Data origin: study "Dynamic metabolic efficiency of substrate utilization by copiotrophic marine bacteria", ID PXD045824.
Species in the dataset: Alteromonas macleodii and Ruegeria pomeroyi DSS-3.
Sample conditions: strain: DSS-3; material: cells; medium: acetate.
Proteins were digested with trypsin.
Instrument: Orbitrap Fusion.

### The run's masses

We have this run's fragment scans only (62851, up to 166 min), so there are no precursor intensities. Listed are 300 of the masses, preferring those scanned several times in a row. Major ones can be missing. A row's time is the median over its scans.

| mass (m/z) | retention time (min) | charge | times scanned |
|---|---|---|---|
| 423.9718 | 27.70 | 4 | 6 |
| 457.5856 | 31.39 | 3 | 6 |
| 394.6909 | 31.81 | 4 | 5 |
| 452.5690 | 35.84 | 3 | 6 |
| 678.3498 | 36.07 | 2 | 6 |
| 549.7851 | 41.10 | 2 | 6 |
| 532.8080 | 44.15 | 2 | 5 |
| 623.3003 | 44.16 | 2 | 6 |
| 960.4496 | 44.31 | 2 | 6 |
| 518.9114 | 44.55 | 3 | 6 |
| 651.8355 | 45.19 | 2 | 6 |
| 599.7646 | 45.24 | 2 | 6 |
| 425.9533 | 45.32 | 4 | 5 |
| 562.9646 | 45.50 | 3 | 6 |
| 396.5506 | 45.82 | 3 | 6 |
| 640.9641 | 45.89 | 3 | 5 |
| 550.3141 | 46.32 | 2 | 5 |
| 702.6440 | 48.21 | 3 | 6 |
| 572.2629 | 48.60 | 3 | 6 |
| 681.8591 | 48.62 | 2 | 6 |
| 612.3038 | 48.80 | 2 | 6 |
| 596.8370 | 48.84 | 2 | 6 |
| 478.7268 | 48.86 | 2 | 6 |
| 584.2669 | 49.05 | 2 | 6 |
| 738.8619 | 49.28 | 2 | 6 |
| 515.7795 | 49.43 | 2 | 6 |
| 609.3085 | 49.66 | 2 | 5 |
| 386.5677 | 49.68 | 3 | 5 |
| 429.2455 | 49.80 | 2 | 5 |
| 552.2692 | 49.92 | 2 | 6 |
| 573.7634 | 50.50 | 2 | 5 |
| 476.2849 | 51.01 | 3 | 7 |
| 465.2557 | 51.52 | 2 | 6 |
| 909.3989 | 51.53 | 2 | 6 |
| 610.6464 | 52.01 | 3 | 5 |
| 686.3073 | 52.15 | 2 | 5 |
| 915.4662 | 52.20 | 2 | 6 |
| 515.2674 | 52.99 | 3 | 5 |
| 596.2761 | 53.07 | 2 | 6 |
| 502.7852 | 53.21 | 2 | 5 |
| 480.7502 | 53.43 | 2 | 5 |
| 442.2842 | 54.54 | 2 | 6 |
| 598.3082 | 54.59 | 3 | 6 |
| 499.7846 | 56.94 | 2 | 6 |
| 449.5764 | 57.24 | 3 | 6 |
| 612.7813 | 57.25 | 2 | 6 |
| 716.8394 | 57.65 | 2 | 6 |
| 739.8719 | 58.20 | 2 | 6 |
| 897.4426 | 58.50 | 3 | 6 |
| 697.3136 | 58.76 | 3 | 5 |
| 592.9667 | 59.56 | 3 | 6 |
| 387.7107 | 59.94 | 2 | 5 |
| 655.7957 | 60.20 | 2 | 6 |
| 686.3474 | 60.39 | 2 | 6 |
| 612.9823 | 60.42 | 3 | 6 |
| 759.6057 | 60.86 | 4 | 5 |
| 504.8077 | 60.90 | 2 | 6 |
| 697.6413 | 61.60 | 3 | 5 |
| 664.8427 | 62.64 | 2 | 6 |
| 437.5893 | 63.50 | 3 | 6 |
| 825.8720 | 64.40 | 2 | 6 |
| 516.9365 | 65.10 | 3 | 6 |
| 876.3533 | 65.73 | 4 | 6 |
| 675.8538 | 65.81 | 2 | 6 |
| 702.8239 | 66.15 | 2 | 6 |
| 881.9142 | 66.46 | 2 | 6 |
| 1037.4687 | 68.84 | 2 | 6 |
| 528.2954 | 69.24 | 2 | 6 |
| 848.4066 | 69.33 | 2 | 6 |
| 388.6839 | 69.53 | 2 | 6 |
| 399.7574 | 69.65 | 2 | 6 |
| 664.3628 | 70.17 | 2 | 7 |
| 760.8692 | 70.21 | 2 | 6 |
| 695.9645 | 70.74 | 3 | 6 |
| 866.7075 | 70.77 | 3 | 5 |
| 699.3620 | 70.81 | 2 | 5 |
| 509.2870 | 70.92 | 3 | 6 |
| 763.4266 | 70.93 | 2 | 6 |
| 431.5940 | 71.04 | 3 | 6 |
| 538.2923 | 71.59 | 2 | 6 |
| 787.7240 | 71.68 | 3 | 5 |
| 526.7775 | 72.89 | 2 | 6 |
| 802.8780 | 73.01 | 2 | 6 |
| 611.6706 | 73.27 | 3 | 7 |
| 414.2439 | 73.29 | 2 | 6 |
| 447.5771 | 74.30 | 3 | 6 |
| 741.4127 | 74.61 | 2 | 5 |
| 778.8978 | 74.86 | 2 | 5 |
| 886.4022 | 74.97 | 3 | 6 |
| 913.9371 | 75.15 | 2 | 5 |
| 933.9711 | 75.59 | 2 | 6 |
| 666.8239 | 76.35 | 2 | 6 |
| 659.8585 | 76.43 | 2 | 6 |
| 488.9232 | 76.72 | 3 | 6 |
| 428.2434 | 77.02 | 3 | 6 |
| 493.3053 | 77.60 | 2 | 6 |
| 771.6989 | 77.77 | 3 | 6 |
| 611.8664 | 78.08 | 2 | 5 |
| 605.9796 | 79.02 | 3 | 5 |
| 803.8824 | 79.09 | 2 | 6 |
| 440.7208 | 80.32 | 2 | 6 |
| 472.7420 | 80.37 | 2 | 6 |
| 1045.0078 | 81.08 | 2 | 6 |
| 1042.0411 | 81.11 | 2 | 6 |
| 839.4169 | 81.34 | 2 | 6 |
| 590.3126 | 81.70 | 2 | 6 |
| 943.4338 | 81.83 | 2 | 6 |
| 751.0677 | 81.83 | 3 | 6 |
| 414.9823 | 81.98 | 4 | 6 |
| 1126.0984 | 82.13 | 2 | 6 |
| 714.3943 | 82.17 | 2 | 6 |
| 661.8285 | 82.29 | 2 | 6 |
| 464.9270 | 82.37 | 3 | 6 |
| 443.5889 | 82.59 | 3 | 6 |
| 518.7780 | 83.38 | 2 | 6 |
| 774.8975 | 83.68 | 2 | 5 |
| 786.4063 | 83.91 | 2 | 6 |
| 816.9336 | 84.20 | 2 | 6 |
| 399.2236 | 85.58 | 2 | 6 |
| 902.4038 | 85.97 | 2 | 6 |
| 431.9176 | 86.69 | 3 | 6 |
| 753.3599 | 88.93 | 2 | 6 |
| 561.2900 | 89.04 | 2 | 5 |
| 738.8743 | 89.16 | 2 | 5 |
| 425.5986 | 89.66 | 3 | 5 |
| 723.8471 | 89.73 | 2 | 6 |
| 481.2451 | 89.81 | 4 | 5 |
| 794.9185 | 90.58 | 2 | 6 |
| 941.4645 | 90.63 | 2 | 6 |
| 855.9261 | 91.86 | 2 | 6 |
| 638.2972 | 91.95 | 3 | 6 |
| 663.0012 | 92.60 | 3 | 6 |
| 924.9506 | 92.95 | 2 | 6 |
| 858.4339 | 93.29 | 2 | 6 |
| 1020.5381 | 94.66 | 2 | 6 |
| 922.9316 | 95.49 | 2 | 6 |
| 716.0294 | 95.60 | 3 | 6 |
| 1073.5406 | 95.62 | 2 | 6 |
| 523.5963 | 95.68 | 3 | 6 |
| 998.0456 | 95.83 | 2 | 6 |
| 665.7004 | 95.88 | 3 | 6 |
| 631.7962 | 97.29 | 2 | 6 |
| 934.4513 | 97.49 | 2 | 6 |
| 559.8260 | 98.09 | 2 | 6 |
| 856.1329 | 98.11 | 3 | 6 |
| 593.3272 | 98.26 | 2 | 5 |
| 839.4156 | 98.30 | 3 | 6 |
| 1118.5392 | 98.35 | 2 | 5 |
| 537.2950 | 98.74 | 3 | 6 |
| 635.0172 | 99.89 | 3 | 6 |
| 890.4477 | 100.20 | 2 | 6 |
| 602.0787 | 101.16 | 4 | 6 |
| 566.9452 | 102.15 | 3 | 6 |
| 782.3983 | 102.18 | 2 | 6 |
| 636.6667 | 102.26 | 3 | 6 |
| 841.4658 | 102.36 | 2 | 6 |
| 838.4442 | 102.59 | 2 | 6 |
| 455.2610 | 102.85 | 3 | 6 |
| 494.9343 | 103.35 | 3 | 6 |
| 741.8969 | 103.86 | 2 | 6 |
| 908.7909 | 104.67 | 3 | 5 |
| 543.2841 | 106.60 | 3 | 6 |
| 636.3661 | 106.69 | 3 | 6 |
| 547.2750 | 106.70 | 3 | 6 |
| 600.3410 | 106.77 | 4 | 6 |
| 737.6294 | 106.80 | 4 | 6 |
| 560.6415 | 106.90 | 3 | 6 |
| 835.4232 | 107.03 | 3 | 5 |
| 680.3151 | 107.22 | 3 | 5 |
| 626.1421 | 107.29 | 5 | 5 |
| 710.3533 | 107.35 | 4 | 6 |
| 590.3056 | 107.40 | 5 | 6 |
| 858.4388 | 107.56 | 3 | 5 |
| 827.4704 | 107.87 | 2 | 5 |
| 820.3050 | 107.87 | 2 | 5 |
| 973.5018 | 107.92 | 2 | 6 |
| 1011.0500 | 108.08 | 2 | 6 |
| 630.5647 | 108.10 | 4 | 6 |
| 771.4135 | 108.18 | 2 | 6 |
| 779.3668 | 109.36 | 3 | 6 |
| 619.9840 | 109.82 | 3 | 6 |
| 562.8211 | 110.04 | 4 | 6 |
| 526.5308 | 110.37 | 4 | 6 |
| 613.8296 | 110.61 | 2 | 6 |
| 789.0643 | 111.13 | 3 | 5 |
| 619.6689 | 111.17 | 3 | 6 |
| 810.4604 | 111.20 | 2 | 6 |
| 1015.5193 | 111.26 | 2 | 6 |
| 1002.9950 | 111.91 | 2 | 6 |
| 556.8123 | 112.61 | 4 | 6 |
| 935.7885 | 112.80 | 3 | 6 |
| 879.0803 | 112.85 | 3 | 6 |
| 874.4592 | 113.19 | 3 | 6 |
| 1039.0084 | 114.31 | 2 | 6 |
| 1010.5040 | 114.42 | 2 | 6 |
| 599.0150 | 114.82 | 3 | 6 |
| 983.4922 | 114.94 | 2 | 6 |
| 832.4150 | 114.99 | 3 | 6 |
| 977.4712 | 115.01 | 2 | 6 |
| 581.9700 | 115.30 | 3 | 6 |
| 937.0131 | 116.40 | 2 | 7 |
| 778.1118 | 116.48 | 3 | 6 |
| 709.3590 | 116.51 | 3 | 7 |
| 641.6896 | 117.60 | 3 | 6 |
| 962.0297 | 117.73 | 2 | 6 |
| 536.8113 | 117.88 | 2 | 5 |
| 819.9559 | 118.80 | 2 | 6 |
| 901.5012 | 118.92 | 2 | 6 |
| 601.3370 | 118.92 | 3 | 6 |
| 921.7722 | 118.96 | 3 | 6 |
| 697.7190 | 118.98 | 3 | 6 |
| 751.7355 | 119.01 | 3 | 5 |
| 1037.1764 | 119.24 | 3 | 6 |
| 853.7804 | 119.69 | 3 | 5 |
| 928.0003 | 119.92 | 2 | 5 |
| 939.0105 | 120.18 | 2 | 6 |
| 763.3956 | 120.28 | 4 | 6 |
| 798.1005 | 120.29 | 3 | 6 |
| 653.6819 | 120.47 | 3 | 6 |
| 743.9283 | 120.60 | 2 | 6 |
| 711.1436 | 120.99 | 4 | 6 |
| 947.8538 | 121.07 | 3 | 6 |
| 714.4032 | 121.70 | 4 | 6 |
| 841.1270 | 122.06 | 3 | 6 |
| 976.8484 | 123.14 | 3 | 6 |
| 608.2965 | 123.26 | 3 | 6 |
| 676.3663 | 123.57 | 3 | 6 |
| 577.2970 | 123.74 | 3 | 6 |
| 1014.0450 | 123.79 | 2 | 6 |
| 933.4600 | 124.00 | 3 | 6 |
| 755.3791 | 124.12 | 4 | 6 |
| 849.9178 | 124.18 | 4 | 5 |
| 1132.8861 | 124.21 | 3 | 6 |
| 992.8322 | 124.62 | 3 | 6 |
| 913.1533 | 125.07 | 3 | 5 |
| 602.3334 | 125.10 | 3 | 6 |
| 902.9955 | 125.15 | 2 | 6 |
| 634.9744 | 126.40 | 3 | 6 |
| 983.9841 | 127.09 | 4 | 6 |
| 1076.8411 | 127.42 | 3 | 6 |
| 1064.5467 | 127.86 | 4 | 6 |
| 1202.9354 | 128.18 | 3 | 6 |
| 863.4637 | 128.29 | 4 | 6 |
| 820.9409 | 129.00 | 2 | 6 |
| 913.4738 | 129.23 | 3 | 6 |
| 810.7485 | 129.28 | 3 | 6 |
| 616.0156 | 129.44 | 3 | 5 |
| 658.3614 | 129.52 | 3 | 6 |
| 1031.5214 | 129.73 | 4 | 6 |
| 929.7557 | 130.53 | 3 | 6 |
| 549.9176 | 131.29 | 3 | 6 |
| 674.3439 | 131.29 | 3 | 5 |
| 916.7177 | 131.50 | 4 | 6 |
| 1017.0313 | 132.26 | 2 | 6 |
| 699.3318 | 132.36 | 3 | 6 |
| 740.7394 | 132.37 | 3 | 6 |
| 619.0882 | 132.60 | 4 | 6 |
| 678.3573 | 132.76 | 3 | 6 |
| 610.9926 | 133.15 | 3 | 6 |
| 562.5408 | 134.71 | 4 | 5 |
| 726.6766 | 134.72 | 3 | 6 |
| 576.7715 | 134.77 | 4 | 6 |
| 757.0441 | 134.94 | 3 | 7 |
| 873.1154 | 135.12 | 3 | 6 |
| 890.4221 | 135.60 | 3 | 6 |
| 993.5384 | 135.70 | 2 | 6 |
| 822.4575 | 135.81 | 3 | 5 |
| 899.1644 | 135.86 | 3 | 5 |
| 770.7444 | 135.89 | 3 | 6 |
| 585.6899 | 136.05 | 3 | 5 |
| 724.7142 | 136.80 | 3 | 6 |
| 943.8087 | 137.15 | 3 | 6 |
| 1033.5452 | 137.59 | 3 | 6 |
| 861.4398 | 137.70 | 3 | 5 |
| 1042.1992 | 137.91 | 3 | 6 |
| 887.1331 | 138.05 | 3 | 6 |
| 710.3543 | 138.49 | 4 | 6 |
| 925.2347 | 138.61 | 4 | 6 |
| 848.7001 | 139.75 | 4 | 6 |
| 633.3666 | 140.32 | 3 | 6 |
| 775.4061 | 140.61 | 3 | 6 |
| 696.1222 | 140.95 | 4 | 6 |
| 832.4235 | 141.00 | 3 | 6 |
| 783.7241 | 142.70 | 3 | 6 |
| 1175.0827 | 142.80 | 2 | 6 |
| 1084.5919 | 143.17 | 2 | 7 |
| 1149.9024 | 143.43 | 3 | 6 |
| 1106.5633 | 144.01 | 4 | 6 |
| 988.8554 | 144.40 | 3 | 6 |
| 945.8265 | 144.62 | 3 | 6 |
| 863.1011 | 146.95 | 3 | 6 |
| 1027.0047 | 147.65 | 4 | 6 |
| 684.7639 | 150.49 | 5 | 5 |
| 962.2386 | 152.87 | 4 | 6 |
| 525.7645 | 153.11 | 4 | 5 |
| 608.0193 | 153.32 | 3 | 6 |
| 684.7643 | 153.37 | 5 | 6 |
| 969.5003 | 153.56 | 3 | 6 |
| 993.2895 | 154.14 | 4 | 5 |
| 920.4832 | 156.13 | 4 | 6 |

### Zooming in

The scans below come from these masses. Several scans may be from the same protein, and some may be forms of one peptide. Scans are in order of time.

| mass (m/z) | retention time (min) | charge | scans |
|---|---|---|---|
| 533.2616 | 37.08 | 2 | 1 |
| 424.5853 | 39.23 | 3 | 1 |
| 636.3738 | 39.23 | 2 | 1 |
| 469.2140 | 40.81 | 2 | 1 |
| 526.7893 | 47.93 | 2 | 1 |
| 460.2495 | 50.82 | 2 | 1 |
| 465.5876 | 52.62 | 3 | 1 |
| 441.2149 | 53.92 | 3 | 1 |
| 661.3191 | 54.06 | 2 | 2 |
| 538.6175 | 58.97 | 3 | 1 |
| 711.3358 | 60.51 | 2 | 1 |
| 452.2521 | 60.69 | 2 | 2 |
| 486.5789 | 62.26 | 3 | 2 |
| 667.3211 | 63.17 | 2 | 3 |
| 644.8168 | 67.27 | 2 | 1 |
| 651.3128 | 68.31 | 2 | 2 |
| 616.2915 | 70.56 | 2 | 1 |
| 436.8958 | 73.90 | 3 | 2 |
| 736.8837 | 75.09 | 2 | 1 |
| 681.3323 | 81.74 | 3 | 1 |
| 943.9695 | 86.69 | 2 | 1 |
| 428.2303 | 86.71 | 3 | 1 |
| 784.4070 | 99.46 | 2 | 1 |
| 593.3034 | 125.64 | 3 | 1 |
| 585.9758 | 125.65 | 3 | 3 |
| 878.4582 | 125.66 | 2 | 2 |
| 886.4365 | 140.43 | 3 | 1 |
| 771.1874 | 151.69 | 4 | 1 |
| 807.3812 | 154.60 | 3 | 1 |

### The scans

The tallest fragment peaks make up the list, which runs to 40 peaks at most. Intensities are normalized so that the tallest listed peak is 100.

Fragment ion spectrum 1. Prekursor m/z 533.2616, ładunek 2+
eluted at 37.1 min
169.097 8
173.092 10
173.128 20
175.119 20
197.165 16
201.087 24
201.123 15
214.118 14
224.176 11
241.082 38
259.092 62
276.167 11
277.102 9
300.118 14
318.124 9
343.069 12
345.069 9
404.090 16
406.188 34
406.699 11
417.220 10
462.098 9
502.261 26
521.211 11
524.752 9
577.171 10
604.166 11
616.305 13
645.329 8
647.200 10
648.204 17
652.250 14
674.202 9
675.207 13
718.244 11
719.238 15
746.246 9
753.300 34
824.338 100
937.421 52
Peptide: KLATMDAC(cam)R [high]
Protein: Transcriptional regulator, LacI family (SPO3684, Q5LM80)
Peak assignments: 824.34 is y7, 937.42 is y8, 406.19 is y3, 753.30 is y6, 175.12 is y1, 652.25 is y5, 521.21 is y4, 224.18 is b2-18, 318.12 is y2-17, 524.75 is prec-17(2+)

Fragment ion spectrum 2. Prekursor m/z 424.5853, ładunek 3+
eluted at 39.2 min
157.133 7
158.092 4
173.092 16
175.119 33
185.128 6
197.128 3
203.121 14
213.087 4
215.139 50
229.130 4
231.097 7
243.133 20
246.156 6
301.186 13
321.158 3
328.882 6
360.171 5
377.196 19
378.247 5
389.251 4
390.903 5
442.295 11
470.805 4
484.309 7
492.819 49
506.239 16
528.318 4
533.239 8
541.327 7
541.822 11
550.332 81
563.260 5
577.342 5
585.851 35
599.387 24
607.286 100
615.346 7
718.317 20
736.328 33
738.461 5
Peptide: TADTKRPLTLR [high]
Protein: Transcriptional regulator, LacI family (SPO3684, Q5LM80)
Peak assignments: 550.33 is y9(2+), 215.14 is internal LT, 492.82 is y8(2+), 585.85 is y10(2+), 175.12 is y1, 599.39 is y5, 377.20 is b7-17(2+), 173.09 is b2, 541.82 is y9-17(2+), 442.30 is y7(2+), 541.33 is y9-18(2+), 484.31 is y8-17(2+), 328.88 is y8(3+), 738.46 is y6-17, 378.25 is y6(2+), 390.90 is y10(3+), 577.34 is y10-17(2+), 158.09 is y1-17, 389.25 is y3, 197.13 is internal LT-18

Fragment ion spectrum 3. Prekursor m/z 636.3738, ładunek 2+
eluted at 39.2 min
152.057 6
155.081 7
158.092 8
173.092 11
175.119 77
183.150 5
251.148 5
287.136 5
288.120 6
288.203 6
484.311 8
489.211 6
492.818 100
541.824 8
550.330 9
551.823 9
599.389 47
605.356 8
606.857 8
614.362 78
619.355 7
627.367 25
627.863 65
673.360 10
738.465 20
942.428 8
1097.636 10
The same neutral mass as scan 2, in a different charge state and at about the same time. Shared peaks include that scan's b2, y1, y5, y8(2+) and y9(2+).
Peptide: TADTKRPLTLR [high]
Protein: Transcriptional regulator, LacI family (SPO3684, Q5LM80)
Peak assignments: 492.82 is y8(2+), 175.12 is y1, 627.86 is prec-17(2+), 599.39 is y5, 627.37 is prec-18(2+), 738.47 is y6-17, 173.09 is b2, 1097.64 is b10, 673.36 is b6, 550.33 is y9(2+), 484.31 is y8-17(2+), 541.82 is y9-17(2+), 158.09 is y1-17, 155.08 is b2-18, 288.12 is b3, 288.20 is y2

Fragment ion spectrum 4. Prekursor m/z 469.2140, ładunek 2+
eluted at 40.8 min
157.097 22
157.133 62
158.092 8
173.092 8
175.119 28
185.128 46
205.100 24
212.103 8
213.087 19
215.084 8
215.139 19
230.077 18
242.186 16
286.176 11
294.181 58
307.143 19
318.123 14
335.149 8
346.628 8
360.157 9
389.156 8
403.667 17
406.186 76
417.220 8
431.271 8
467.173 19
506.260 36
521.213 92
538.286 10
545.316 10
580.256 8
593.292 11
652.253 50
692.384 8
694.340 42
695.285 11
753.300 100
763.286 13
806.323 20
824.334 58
Compared with scan 1, this peptide measures about 128.10 Da lighter. The peaks in common include scan 1's y1, y3, y4, y5, y6 and y7.
Peptide: LATMDAC(cam)R [high]
Protein: Transcriptional regulator, LacI family (SPO3684, Q5LM80)
Peak assignments: 753.30 is y6, 521.21 is y4, 406.19 is y3, 157.13 is a2, 824.33 is y7, 652.25 is y5, 185.13 is b2, 175.12 is y1, 806.32 is y7-18, 403.67 is y7-18(2+), 318.12 is y2-17, 286.18 is b3, 417.22 is b4, 335.15 is y2, 158.09 is y1-17, 173.09 is internal AT, 389.16 is y3-17

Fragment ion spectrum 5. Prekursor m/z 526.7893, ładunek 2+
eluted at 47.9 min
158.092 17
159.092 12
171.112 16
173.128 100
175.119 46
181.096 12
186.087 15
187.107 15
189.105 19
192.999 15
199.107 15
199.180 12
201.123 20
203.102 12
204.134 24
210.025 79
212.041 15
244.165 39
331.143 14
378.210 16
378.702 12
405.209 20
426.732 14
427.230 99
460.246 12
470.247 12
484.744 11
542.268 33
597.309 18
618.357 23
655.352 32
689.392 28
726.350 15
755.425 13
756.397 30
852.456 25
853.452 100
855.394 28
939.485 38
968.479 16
Peptide: ISYGDTLKR [high]
Protein: Transcriptional regulator, LacI family (SPO3684, Q5LM80)
Peak assignments: 173.13 is a2, 175.12 is y1, 939.49 is y8, 689.39 is y6, 852.46 is y7, 201.12 is b2, 158.09 is y1-17, 426.73 is y7(2+), 470.25 is y8(2+)

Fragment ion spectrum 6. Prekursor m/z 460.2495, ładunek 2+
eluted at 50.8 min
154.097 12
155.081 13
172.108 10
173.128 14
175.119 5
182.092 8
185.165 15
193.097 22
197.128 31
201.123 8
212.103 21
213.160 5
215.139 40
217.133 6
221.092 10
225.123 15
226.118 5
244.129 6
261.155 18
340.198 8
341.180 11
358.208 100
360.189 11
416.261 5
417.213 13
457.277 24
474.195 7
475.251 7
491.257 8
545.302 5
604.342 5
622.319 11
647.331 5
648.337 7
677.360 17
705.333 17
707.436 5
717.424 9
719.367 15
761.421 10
Peptide: ELGYVPNK [high]
Protein: Transcriptional regulator, LacI family (SPO3684, Q5LM80)
Peak assignments: 358.21 is y3, 215.14 is a2, 197.13 is internal VP, 457.28 is y4, 193.10 is internal GY-28, 212.10 is internal PN, 261.16 is y2, 677.36 is y6, 225.12 is b2-18, 417.21 is internal GYVP, 341.18 is y3-17, 360.19 is internal YVP, 221.09 is internal GY, 340.20 is y3-18, 244.13 is y2-17

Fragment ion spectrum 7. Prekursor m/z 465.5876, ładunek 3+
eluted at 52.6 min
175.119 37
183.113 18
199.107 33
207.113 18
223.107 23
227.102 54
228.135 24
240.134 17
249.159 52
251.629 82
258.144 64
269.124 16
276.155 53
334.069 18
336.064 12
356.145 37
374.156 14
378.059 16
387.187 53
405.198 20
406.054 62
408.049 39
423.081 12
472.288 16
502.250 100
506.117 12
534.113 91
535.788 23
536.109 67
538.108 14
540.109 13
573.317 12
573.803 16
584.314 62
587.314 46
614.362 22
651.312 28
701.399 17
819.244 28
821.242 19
Peptide: INPGNIGSPDRVR [fairly high]
Protein: 4-hydroxy-3-methylbut-2-en-1-yl diphosphate synthase (flavodoxin) (ispG, Q5LQ99)
Peak assignments: 584.31 is y11(2+), 175.12 is y1, 228.14 is b2, 535.79 is y10(2+)

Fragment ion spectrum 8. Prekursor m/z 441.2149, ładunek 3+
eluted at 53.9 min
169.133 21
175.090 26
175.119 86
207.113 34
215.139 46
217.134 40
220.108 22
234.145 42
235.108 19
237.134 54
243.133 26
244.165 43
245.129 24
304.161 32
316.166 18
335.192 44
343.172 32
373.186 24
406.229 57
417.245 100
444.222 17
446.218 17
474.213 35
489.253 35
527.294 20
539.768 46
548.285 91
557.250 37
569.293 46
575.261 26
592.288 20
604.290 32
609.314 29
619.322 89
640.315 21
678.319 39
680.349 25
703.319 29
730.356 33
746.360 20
Peptide: GREMTQAMLER [high]
Protein: Transcriptional regulator, LacI family (SPO3684, Q5LM80)
Peak assignments: 417.25 is y3, 548.29 is y4, 619.32 is y5, 175.12 is y1, 557.25 is b5-18, 474.21 is b4, 730.36 is y6-17, 304.16 is y2, 343.17 is b3, 703.32 is b6, 575.26 is b5, 446.22 is a4
Another precursor seems to contribute: VHPFAGAAYATSK/3 at m/z 440.56, with 234.15 is y2, 237.13 is b2, 335.19 is y3, 406.23 is y4, 569.29 is y5, 609.31 is b6, 680.35 is b7

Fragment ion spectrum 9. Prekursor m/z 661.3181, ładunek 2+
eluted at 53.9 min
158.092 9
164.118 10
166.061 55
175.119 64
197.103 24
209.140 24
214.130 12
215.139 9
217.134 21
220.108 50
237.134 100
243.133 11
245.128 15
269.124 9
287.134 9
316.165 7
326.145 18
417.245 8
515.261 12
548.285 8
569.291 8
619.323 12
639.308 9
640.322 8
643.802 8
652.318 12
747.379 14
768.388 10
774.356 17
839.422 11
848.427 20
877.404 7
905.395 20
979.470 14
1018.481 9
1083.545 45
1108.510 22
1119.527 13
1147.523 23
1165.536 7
Same neutral mass as scan 8, in a different charge state and at about the same time. Recurring here: scan 8's y1, y3, y4 and y5.
Peptide: GREMTQAMLER [high]
Protein: Transcriptional regulator, LacI family (SPO3684, Q5LM80)
Peak assignments: 175.12 is y1, 197.10 is b2-17, 1147.52 is b10, 1108.51 is y9, 905.40 is b8, 848.43 is y7, 326.15 is b3-17, 774.36 is b7, 747.38 is y6, 979.47 is y8, 1119.53 is a10, 652.32 is prec-18(2+), 619.32 is y5, 214.13 is b2, 243.13 is internal LE, 215.14 is internal LE-28, 287.13 is y2-17, 1018.48 is b9, 158.09 is y1-17, 417.25 is y3, 548.29 is y4, 877.40 is a8

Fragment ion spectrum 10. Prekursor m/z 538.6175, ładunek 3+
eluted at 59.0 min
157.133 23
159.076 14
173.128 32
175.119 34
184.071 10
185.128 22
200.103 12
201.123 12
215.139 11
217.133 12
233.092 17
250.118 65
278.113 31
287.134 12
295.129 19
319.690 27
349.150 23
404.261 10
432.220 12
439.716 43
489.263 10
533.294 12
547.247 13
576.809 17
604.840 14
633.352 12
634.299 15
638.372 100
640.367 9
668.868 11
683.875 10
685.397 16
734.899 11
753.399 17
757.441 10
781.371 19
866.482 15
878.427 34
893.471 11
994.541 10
Peptide: NYALSAQLDPHTKR [high]
Protein: Isethionate dissimilation regulator (iseR, Q5LQX7)
Peak assignments: 638.37 is y5, 250.12 is a2, 175.12 is y1, 173.13 is internal LS-28, 278.11 is b2, 319.69 is y5(2+), 349.15 is b3, 157.13 is internal AL-28, 185.13 is internal AL, 576.81 is y10(2+), 753.40 is y6, 866.48 is y7, 159.08 is internal SA, 533.29 is y9(2+), 633.35 is y11(2+), 200.10 is internal AQ, 287.13 is internal SAQ, 201.12 is internal LS, 668.87 is y12(2+), 404.26 is y3, 489.26 is y8-17(2+), 994.54 is y8

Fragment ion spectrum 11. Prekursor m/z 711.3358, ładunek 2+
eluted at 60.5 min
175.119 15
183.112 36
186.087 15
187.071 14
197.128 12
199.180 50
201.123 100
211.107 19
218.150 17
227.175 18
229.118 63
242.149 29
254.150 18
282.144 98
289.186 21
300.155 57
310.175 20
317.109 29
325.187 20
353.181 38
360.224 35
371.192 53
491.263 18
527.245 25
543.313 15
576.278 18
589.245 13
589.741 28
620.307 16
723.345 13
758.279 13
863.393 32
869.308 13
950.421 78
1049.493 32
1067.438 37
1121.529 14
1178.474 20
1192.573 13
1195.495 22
Peptide: ILQDNDFHEYK [high]
Protein: 4-hydroxy-3-methylbut-2-en-1-yl diphosphate synthase (flavodoxin) (ispG, Q5LQ99)
Peak assignments: 199.18 is a2, 1067.44 is y8, 589.74 is y9-17(2+), 1195.50 is y9, 1178.47 is y9-17, 310.18 is y2, 227.18 is b2, 576.28 is y4, 589.25 is y9-18(2+), 723.35 is y5
Another precursor seems to contribute: EVAAVSGADEMAAAK/2 at m/z 710.34, with 218.15 is y2, 229.12 is b2, 289.19 is y3, 300.16 is b3, 360.22 is y4, 371.19 is b4, 491.26 is y5, 620.31 is y6, 863.39 is y9, 950.42 is y10, 1049.49 is y11

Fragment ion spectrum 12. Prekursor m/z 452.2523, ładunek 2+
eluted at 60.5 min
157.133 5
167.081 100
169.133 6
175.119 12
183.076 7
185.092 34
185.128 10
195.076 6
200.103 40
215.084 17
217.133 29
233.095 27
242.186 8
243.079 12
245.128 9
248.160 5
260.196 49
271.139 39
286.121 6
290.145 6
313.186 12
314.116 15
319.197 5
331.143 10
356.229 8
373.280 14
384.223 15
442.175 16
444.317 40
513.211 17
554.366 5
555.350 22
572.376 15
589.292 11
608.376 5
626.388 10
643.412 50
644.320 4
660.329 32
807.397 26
Peptide: EMAQAILK [high]
Protein: Transcriptional regulator, LacI family (SPO3684, Q5LM80)
Peak assignments: 643.41 is y6, 260.20 is y2, 444.32 is y4, 271.14 is internal AQA, 233.10 is a2, 555.35 is y5-17, 513.21 is b5-18, 442.18 is b4-18, 384.22 is internal AQAI, 314.12 is b3-18, 572.38 is y5, 373.28 is y3, 243.08 is b2-18, 313.19 is internal QAI, 331.14 is internal MAQ, 626.39 is y6-17, 242.19 is y2-18

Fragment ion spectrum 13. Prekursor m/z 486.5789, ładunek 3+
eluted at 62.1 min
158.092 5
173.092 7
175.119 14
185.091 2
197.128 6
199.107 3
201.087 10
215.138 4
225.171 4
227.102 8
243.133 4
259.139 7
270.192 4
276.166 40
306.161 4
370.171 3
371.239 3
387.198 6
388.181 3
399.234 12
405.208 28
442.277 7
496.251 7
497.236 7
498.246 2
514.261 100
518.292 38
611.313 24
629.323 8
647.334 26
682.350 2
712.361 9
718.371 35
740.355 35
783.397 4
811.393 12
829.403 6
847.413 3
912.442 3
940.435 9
Peptide: RLEDPEAEIETR [high]
Protein: Transcriptional regulator, LacI family (SPO3684, Q5LM80)
Peak assignments: 514.26 is b4, 276.17 is y2, 518.29 is y4, 718.37 is y6, 740.36 is b6, 405.21 is y3, 647.33 is y5, 611.31 is b5, 175.12 is y1, 811.39 is b7, 399.23 is b3, 201.09 is internal EA, 712.36 is a6, 940.44 is b8, 629.32 is y5-18, 227.10 is internal PE, 496.25 is b4-18, 497.24 is b4-17, 173.09 is internal EA-28, 259.14 is y2-17, 829.40 is y7-18, 387.20 is y3-18, 158.09 is y1-17, 215.14 is internal LE-28, 783.40 is a7, 306.16 is b5(2+), 270.19 is b2, 243.13 is internal LE, 847.41 is y7, 371.24 is a3, 912.44 is a8, 199.11 is internal PE-28, 388.18 is y3-17

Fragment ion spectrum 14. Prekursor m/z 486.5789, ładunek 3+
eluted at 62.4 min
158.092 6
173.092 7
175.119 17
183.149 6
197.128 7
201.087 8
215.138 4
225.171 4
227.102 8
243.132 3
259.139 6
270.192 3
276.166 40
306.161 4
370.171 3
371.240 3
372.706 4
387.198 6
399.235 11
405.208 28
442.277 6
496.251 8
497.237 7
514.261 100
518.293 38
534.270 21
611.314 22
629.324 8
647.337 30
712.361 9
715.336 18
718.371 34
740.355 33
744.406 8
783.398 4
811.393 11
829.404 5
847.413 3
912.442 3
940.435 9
The same precursor as scan 13 and at about the same time. The peaks in common include scan 13's b8, y1, y2, y3, y4, y5, y6 and y7.
Peptide: RLEDPEAEIETR [high]
Protein: Transcriptional regulator, LacI family (SPO3684, Q5LM80)
Peak assignments: 514.26 is b4, 276.17 is y2, 518.29 is y4, 718.37 is y6, 740.36 is b6, 647.34 is y5, 405.21 is y3, 611.31 is b5, 175.12 is y1, 399.24 is b3, 811.39 is b7, 940.44 is b8, 712.36 is a6, 629.32 is y5-18, 496.25 is b4-18, 201.09 is internal EA, 227.10 is internal PE, 497.24 is b4-17, 173.09 is internal EA-28, 158.09 is y1-17, 259.14 is y2-17, 387.20 is y3-18, 829.40 is y7-18, 215.14 is internal LE-28, 306.16 is b5(2+), 783.40 is a7, 270.19 is b2, 912.44 is a8, 243.13 is internal LE, 847.41 is y7, 371.24 is a3

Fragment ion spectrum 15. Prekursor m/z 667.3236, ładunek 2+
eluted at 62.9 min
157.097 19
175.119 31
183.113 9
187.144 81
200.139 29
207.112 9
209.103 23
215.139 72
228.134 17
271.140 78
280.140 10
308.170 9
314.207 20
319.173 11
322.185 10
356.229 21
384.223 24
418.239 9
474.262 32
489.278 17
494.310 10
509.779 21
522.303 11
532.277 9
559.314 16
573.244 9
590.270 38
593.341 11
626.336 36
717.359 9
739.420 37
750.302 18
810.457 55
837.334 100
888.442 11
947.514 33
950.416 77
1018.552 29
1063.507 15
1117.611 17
Peptide: GVNIISC(cam)PSC(cam)AR [high]
Protein: 4-hydroxy-3-methylbut-2-en-1-yl diphosphate synthase (flavodoxin) (ispG, Q5LQ99)
Peak assignments: 837.33 is y7, 271.14 is b3, 950.42 is y8, 590.27 is y5, 175.12 is y1, 384.22 is b4, 356.23 is a4, 314.21 is internal IIS, 157.10 is b2, 750.30 is y6, 1063.51 is y9, 573.24 is y5-17

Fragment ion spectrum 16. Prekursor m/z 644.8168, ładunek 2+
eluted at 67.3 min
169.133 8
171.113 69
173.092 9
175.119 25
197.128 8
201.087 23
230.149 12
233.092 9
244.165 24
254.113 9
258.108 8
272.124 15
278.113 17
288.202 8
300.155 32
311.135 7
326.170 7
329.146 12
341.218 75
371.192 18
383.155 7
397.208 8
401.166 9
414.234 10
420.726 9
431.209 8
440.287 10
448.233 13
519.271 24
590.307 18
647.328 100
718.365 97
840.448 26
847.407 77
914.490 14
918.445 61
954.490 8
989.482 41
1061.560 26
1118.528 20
Peptide: GIEAAEAGAAC(cam)LR [high]
Protein: 4-hydroxy-3-methylbut-2-en-1-yl diphosphate synthase (flavodoxin) (ispG, Q5LQ99)
Peak assignments: 647.33 is y6, 718.37 is y7, 847.41 is y8, 171.11 is b2, 918.45 is y9, 989.48 is y10, 300.16 is b3, 175.12 is y1, 519.27 is y4, 201.09 is internal EA, 1118.53 is y11, 371.19 is b4, 590.31 is y5, 272.12 is internal EAA, 448.23 is y3, 329.15 is internal AEAG, 254.11 is internal EAA-18, 173.09 is internal EA-28, 401.17 is internal EAAE, 431.21 is y3-17, 258.11 is internal EAG, 288.20 is y2

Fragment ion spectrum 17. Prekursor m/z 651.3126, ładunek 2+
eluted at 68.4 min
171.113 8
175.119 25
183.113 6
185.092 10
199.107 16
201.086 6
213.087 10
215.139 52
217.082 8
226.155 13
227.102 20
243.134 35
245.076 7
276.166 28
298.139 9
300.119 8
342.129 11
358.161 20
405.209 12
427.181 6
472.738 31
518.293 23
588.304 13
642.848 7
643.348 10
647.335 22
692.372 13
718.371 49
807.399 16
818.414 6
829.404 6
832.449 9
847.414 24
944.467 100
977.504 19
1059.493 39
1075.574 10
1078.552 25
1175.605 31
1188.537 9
Compared with scan 13, the neutral mass is about 156.10 Da lighter. Shared peaks include that scan's y1, y2, y3, y4, y5, y6 and y7. Moved by the same mass: that scan's b3 to 243.13 (b2 here), b4 to 358.16 (b3 here).
Peptide: LEDPEAEIETR [high]
Protein: Transcriptional regulator, LacI family (SPO3684, Q5LM80)
Peak assignments: 944.47 is y8, 215.14 is a2, 718.37 is y6, 1059.49 is y9, 243.13 is b2, 472.74 is y8(2+), 276.17 is y2, 175.12 is y1, 847.41 is y7, 518.29 is y4, 647.34 is y5, 227.10 is internal PE, 358.16 is b3, 199.11 is internal PE-28, 405.21 is y3, 342.13 is internal EDP, 213.09 is internal DP, 185.09 is internal DP-28, 298.14 is internal PEA, 1188.54 is y10, 217.08 is internal ED-28, 245.08 is internal ED, 427.18 is internal PEAE, 829.40 is y7-18, 201.09 is internal EA

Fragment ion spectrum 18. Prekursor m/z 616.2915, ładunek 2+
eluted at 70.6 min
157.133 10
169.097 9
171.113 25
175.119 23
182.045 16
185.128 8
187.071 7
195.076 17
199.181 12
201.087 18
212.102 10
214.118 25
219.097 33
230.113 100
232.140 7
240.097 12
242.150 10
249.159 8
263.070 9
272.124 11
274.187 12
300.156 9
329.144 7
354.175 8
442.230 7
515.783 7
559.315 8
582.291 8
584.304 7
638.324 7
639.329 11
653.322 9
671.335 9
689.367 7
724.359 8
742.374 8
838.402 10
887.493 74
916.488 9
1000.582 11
Peptide: AAALDAASAAEAAE [fairly high]
Protein: 4-hydroxy-3-methylbut-2-en-1-yl diphosphate synthase (flavodoxin) (ispG, Q5LQ99)
Peak assignments: 230.11 is internal AAS, 219.10 is y2, 214.12 is b3, 201.09 is y2-18, 272.12 is y3-18, 212.10 is internal AAS-18, 671.34 is b8, 653.32 is b8-18, 300.16 is internal ALD, 742.37 is b9, 724.36 is b9-18, 584.30 is b7, 442.23 is b5

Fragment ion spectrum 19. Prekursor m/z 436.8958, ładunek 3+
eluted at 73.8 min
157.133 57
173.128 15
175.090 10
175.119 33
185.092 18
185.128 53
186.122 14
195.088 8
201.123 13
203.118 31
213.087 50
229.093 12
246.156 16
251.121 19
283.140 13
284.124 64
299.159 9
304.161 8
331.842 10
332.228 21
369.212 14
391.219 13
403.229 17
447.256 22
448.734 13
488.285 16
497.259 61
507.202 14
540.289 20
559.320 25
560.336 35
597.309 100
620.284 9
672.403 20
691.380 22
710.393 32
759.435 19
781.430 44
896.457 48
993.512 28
Peptide: LAMPDAIGHVER [high]
Protein: Isethionate dissimilation regulator (iseR, Q5LQX7)
Peak assignments: 597.31 is y5, 284.12 is internal PDA, 497.26 is y9(2+), 157.13 is a2, 185.13 is b2, 213.09 is internal PD, 896.46 is y8, 781.43 is y7, 175.12 is y1, 710.39 is y6, 993.51 is y9, 540.29 is y4, 185.09 is internal PD-28, 403.23 is y3, 391.22 is y7(2+), 448.73 is y8(2+), 331.84 is y9(3+), 299.16 is y5(2+), 304.16 is y2, 195.09 is internal GH
Another precursor seems to contribute: FMNNLMIDGKK/3 at m/z 437.56, with 332.23 is y3, 447.26 is y4, 507.20 is b4, 560.34 is y5, 620.28 is b5, 691.38 is y6

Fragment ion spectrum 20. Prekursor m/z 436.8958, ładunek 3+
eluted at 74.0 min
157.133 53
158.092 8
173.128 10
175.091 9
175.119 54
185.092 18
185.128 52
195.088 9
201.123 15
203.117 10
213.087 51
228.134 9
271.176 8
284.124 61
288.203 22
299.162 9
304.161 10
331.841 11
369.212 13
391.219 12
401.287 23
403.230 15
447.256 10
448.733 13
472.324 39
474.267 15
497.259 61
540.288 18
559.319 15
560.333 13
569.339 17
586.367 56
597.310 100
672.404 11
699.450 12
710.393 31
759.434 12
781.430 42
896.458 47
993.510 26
Same precursor as scan 19 and at about the same time. Shared peaks include scan 19's y6, y7, y7(2+), y8, y8(2+), y9, y9(2+) and y9(3+).
Peptide: LAMPDAIGHVER [high]
Protein: Isethionate dissimilation regulator (iseR, Q5LQX7)
Peak assignments: 597.31 is y5, 497.26 is y9(2+), 284.12 is internal PDA, 175.12 is y1, 157.13 is a2, 185.13 is b2, 213.09 is internal PD, 896.46 is y8, 781.43 is y7, 710.39 is y6, 993.51 is y9, 185.09 is internal PD-28, 540.29 is y4, 403.23 is y3, 448.73 is y8(2+), 391.22 is y7(2+), 331.84 is y9(3+), 304.16 is y2, 299.16 is y5(2+), 195.09 is internal GH, 158.09 is y1-17

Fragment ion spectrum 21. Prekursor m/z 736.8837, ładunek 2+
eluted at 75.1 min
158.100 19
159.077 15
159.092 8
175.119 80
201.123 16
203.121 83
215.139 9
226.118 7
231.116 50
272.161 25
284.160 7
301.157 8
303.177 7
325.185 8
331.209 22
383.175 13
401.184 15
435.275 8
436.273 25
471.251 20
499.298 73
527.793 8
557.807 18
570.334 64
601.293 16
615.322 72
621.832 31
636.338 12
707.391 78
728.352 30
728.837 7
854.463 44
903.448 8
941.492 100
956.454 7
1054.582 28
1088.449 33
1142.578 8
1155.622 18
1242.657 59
Peptide: MVSTLSFHAPVQR [high]
Protein: Isethionate dissimilation regulator (iseR, Q5LQX7)
Peak assignments: 941.49 is y8, 203.12 is a2, 175.12 is y1, 707.39 is y6, 499.30 is y4, 570.33 is y5, 1242.66 is y11, 231.12 is b2, 854.46 is y7, 621.83 is y11(2+), 1054.58 is y9, 471.25 is y8(2+), 1155.62 is y10, 201.12 is internal LS, 401.18 is b4-18, 215.14 is internal TL, 325.19 is internal PVQ, 527.79 is y9(2+), 303.18 is y2

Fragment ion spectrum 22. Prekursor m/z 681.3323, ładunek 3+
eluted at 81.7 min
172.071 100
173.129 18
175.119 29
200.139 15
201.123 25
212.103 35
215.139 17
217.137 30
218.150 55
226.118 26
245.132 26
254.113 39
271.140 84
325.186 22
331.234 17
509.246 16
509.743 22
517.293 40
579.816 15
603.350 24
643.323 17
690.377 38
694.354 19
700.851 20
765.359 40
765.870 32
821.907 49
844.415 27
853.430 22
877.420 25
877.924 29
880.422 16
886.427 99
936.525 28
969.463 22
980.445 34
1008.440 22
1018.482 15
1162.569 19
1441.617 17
Peptide: NGVEIEDREFYSGGSALAK [high]
Protein: Transcriptional regulator, LacI family (SPO3684, Q5LM80)
Peak assignments: 172.07 is b2, 886.43 is y16(2+), 271.14 is b3, 218.15 is y2, 821.91 is y15(2+), 765.36 is y14(2+), 254.11 is b3-17, 690.38 is y8, 877.92 is y16-18(2+) isotope, 201.12 is y2-17, 877.42 is y16-18(2+), 603.35 is y7, 331.23 is y3, 643.32 is y12(2+), 200.14 is y2-18

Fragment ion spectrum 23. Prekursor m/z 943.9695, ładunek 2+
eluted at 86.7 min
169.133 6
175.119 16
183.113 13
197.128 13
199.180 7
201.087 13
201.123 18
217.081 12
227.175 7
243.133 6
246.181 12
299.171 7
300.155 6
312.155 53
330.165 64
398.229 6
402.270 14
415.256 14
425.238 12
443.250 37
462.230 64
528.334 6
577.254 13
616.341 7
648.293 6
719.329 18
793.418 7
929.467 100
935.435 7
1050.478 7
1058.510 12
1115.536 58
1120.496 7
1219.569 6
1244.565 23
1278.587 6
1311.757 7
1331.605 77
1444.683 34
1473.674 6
Peptide: LSELLSEGEPIAADSRAE [high]
Protein: Isethionate dissimilation regulator (iseR, Q5LQX7)
Peak assignments: 929.47 is y9, 1331.61 is y13, 330.17 is b3, 462.23 is y4, 1115.54 is y11, 312.16 is b3-18, 443.25 is b4, 1444.68 is y14, 1244.57 is y12, 719.33 is y7, 201.12 is b2, 415.26 is a4, 577.25 is y5, 183.11 is b2-18, 201.09 is y2-18, 1058.51 is y10, 217.08 is internal SE, 425.24 is b4-18, 227.18 is internal LL, 199.18 is internal LL-28, 648.29 is y6, 243.13 is internal EL

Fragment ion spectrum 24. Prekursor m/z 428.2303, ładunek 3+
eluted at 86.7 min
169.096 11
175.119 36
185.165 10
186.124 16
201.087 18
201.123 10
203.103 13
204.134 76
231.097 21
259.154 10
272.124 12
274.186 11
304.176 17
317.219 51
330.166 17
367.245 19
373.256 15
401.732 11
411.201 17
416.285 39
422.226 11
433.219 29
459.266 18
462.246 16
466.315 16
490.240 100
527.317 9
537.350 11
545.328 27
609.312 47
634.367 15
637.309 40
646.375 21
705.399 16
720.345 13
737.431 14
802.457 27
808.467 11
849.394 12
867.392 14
Peptide: RFEGFTEVLGK [high]
Protein: Transcriptional regulator, LacI family (SPO3684, Q5LM80)
Peak assignments: 490.24 is b4, 204.13 is y2, 317.22 is y3, 609.31 is a5, 637.31 is b5, 416.29 is y4, 433.22 is b3, 545.33 is y5, 231.10 is internal TE, 646.38 is y6, 330.17 is internal TEV, 304.18 is b2, 462.25 is a4, 186.12 is y2-18, 867.39 is b7, 720.35 is b6-18, 203.10 is internal TE-28, 849.39 is b7-18, 422.23 is prec-18(3+), 527.32 is y5-18
Another precursor seems to contribute: RPLVAAEAVPAGGFVVR/4 at m/z 428.00, with 175.12 is y1, 274.19 is y2, 367.25 is b3, 373.26 is y3, 466.32 is b4, 537.35 is b5, 634.37 is y6, 705.40 is y7, 737.43 is b7, 802.46 is y8, 808.47 is b8

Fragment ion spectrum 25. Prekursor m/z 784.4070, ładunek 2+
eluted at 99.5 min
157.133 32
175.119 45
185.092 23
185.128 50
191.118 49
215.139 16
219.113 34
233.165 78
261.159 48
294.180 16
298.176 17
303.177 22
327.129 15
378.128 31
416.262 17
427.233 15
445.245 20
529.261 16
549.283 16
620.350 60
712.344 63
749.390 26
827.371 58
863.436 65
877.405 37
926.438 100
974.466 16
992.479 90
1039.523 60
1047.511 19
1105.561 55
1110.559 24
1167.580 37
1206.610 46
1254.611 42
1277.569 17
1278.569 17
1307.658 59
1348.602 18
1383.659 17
Peptide: LFTTLENEGFIQR [high]
Protein: Isethionate dissimilation regulator (iseR, Q5LQX7)
Peak assignments: 992.48 is y8, 233.17 is a2, 863.44 is y7, 620.35 is y5, 1307.66 is y11, 1105.56 is y9, 261.16 is b2, 1206.61 is y10, 175.12 is y1, 749.39 is y6, 303.18 is y2, 445.25 is b4-18, 416.26 is y3, 215.14 is internal TL, 974.47 is y8-18
Another precursor seems to contribute: AFADDGIEEMALER/2 at m/z 783.86, with 219.11 is b2, 877.41 is y7, 1047.51 is y9, 1277.57 is y11, 1348.60 is y12

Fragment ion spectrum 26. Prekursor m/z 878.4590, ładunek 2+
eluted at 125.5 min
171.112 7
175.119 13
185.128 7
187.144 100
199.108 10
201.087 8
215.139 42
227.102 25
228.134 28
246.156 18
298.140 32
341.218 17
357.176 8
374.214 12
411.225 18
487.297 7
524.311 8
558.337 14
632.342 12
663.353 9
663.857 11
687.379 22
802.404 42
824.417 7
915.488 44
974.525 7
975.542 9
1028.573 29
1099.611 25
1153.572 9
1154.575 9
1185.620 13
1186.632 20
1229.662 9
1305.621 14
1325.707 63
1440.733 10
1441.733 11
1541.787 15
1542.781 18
Peptide: TITDPEALIDEAIQAR [high]
Protein: Isethionate dissimilation regulator (iseR, Q5LQX7)
Peak assignments: 187.14 is a2, 1325.71 is y12, 915.49 is y8, 215.14 is b2, 802.40 is y7, 298.14 is internal PEA, 1028.57 is y9, 1099.61 is y10, 227.10 is internal PE, 687.38 is y6, 1542.78 is y14 isotope, 246.16 is y2, 411.23 is internal PEAL, 1541.79 is y14, 558.34 is y5, 175.12 is y1, 374.21 is y3, 663.86 is y12(2+) isotope, 1441.73 is y13 isotope, 199.11 is internal PE-28, 1440.73 is y13, 663.35 is y12(2+), 524.31 is internal PEALI, 201.09 is internal EA, 487.30 is y4, 185.13 is internal AL
Another precursor seems to contribute: VAGLDLPNPVGLAAGFDK/2 at m/z 877.48, with 171.11 is b2, 228.13 is b3, 341.22 is b4, 974.53 is y10, 1185.62 is y12

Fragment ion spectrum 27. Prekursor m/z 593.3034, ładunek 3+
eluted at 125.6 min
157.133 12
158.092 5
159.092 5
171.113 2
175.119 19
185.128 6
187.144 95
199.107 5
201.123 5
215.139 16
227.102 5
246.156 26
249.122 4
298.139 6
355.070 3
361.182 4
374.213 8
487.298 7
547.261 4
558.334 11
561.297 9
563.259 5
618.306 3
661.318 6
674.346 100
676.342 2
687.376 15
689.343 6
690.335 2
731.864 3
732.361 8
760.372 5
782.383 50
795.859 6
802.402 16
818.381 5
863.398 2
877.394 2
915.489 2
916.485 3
Relative to scan 26, this peptide measures about 21.98 Da heavier. Recurring here: scan 26's y1, y2, y3, y4, y5, y6, y7 and y8. Moved by the same mass, divided by the ion's charge: scan 26's y12(2+) to 674.35.
Peptide: TITDPEALIDEAIQAR, carrying a sodium ion in place of a proton (+21.982 Da) at an undetermined site [fairly high]
Protein: Isethionate dissimilation regulator (iseR, Q5LQX7)
Peak assignments: 674.35 is y12(2+), 187.14 is a2, 782.38 is y14(2+), 246.16 is y2, 175.12 is y1, 802.40 is y7, 215.14 is b2, 687.38 is y6, 157.13 is internal AL-28, 558.33 is y5, 374.21 is y3, 487.30 is y4, 185.13 is internal AL, 661.32 is internal PE(na)ALID, 158.09 is y1-17, 731.86 is y13(2+), 915.49 is y8

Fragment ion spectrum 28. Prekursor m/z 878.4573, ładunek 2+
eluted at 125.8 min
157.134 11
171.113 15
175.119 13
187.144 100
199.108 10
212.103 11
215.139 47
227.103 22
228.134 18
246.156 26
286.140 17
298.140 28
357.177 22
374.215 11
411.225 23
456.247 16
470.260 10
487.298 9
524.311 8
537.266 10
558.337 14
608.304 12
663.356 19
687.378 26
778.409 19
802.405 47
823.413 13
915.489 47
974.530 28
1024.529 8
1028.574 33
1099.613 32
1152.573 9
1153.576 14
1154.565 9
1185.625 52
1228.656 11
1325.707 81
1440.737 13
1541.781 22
Same precursor as scan 26 and at about the same time. Shared peaks include scan 26's y7, y8, y9, y10, y12, y12(2+), y13 and y14.
Peptide: TITDPEALIDEAIQAR [high]
Protein: Isethionate dissimilation regulator (iseR, Q5LQX7)
Peak assignments: 187.14 is a2, 1325.71 is y12, 802.41 is y7, 915.49 is y8, 215.14 is b2, 1028.57 is y9, 1099.61 is y10, 298.14 is internal PEA, 246.16 is y2, 687.38 is y6, 411.23 is internal PEAL, 227.10 is internal PE, 1541.78 is y14, 663.36 is y12(2+), 558.34 is y5, 1440.74 is y13, 175.12 is y1, 823.41 is b8-18, 374.22 is y3, 1228.66 is y11, 199.11 is internal PE-28, 487.30 is y4, 524.31 is internal PEALI
Another precursor seems to contribute: VAGLDLPNPVGLAAGFDK/2 at m/z 877.48, with 171.11 is b2, 228.13 is b3, 456.25 is b5, 537.27 is y5, 608.30 is y6, 778.41 is y8, 974.53 is y10, 1185.63 is y12

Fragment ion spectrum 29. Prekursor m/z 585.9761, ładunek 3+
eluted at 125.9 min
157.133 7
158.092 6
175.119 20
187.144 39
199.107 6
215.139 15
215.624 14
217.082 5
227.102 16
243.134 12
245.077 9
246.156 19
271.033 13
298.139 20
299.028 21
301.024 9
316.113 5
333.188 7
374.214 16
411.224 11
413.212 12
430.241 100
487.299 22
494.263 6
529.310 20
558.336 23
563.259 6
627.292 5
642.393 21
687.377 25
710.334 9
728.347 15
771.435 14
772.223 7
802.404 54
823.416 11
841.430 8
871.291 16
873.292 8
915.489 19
Same neutral mass as scan 26, in a different charge state and at about the same time. Shared peaks include scan 26's y1, y2, y3, y4, y5, y6, y7 and y8.
Peptide: TITDPEALIDEAIQAR [high]
Protein: Isethionate dissimilation regulator (iseR, Q5LQX7)
Peak assignments: 802.40 is y7, 187.14 is a2, 687.38 is y6, 558.34 is y5, 487.30 is y4, 175.12 is y1, 298.14 is internal PEA, 246.16 is y2, 915.49 is y8, 374.21 is y3, 227.10 is internal PE, 215.14 is b2, 728.35 is b7, 823.42 is b8-18, 411.22 is internal PEAL, 245.08 is internal DE, 710.33 is b7-18, 841.43 is b8, 158.09 is y1-17, 199.11 is internal PE-28, 217.08 is internal TD, 316.11 is internal DEA

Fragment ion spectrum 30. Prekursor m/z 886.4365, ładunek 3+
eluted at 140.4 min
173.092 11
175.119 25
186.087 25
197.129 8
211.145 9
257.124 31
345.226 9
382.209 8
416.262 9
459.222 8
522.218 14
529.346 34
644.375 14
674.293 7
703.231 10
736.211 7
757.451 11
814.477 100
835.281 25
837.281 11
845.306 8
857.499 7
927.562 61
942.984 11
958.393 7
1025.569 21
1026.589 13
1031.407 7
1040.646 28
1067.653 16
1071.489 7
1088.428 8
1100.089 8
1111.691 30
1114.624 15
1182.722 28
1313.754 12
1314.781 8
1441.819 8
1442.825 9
Peptide: no peptide assigned

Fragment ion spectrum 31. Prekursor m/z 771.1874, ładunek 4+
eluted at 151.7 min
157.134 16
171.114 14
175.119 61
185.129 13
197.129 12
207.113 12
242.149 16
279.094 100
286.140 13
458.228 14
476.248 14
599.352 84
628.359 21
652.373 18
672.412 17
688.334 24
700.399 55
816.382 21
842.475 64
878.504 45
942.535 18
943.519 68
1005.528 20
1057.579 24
Peptide: unassigned

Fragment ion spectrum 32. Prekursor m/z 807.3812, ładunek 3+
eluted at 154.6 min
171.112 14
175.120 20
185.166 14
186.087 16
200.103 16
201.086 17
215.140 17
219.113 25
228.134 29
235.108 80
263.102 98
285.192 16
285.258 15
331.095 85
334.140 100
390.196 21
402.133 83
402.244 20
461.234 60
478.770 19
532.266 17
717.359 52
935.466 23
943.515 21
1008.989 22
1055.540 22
Peptide: unassigned

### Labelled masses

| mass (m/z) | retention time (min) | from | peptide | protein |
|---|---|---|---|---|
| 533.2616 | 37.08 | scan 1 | KLATMDAC(cam)R | Transcriptional regulator, LacI family (Q5LM80) |
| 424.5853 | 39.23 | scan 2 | TADTKRPLTLR | Transcriptional regulator, LacI family (Q5LM80) |
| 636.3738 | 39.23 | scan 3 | TADTKRPLTLR | Transcriptional regulator, LacI family (Q5LM80) |
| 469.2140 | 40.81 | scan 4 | LATMDAC(cam)R | Transcriptional regulator, LacI family (Q5LM80) |
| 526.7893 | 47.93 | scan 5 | ISYGDTLKR | Transcriptional regulator, LacI family (Q5LM80) |
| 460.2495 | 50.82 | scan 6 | ELGYVPNK | Transcriptional regulator, LacI family (Q5LM80) |
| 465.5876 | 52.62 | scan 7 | INPGNIGSPDRVR | ispG |
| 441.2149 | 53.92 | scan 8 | GREMTQAMLER | Transcriptional regulator, LacI family (Q5LM80) |
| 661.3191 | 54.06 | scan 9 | GREMTQAMLER | Transcriptional regulator, LacI family (Q5LM80) |
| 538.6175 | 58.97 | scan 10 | NYALSAQLDPHTKR | iseR |
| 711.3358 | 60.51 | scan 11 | ILQDNDFHEYK | ispG |
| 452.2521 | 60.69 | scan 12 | EMAQAILK | Transcriptional regulator, LacI family (Q5LM80) |
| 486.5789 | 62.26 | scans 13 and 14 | RLEDPEAEIETR | Transcriptional regulator, LacI family (Q5LM80) |
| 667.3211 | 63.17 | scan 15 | GVNIISC(cam)PSC(cam)AR | ispG |
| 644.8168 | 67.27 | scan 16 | GIEAAEAGAAC(cam)LR | ispG |
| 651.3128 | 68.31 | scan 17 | LEDPEAEIETR | Transcriptional regulator, LacI family (Q5LM80) |
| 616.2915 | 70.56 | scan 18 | AAALDAASAAEAAE | ispG |
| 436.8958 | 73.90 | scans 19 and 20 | LAMPDAIGHVER | iseR |
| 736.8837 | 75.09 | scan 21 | MVSTLSFHAPVQR | iseR |
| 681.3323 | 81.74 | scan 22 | NGVEIEDREFYSGGSALAK | Transcriptional regulator, LacI family (Q5LM80) |
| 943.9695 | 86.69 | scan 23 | LSELLSEGEPIAADSRAE | iseR |
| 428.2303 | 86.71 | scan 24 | RFEGFTEVLGK | Transcriptional regulator, LacI family (Q5LM80) |
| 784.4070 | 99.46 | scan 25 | LFTTLENEGFIQR | iseR |
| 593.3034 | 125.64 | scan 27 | TITDPEALIDEAIQAR + a sodium ion in place of a proton (+21.982 Da) (site open) | iseR |
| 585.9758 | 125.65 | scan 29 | TITDPEALIDEAIQAR | iseR |
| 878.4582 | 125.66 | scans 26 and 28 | TITDPEALIDEAIQAR | iseR |
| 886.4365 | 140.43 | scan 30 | unassigned | - |
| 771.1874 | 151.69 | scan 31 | unassigned | - |
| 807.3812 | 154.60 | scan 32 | unassigned | - |

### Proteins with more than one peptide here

- Scans 1, 2, 3, 4, 5, 6, 8, 9, 12, 13, 14, 17, 22 and 24: 11 peptides of Transcriptional regulator, LacI family (SPO3684, Q5LM80). These scans cover residues 2-12, 49-56, 173-180, 202-242, 292-300, 314-325 and 332-340 of its 341 residues.
- Scans 7, 11, 15, 16 and 18: 5 peptides of 4-hydroxy-3-methylbut-2-en-1-yl diphosphate synthase (flavodoxin) (ispG, Q5LQ99). These scans cover residues 99-124, 172-182, 269-280 and 362-375 of its 375 residues.
- Scans 10, 19, 20, 21, 23, 25, 26, 27, 28 and 29: 6 peptides of Isethionate dissimilation regulator (iseR, Q5LQX7). These scans cover residues 50-62, 161-190, 219-243 and 251-268 of its 268 residues.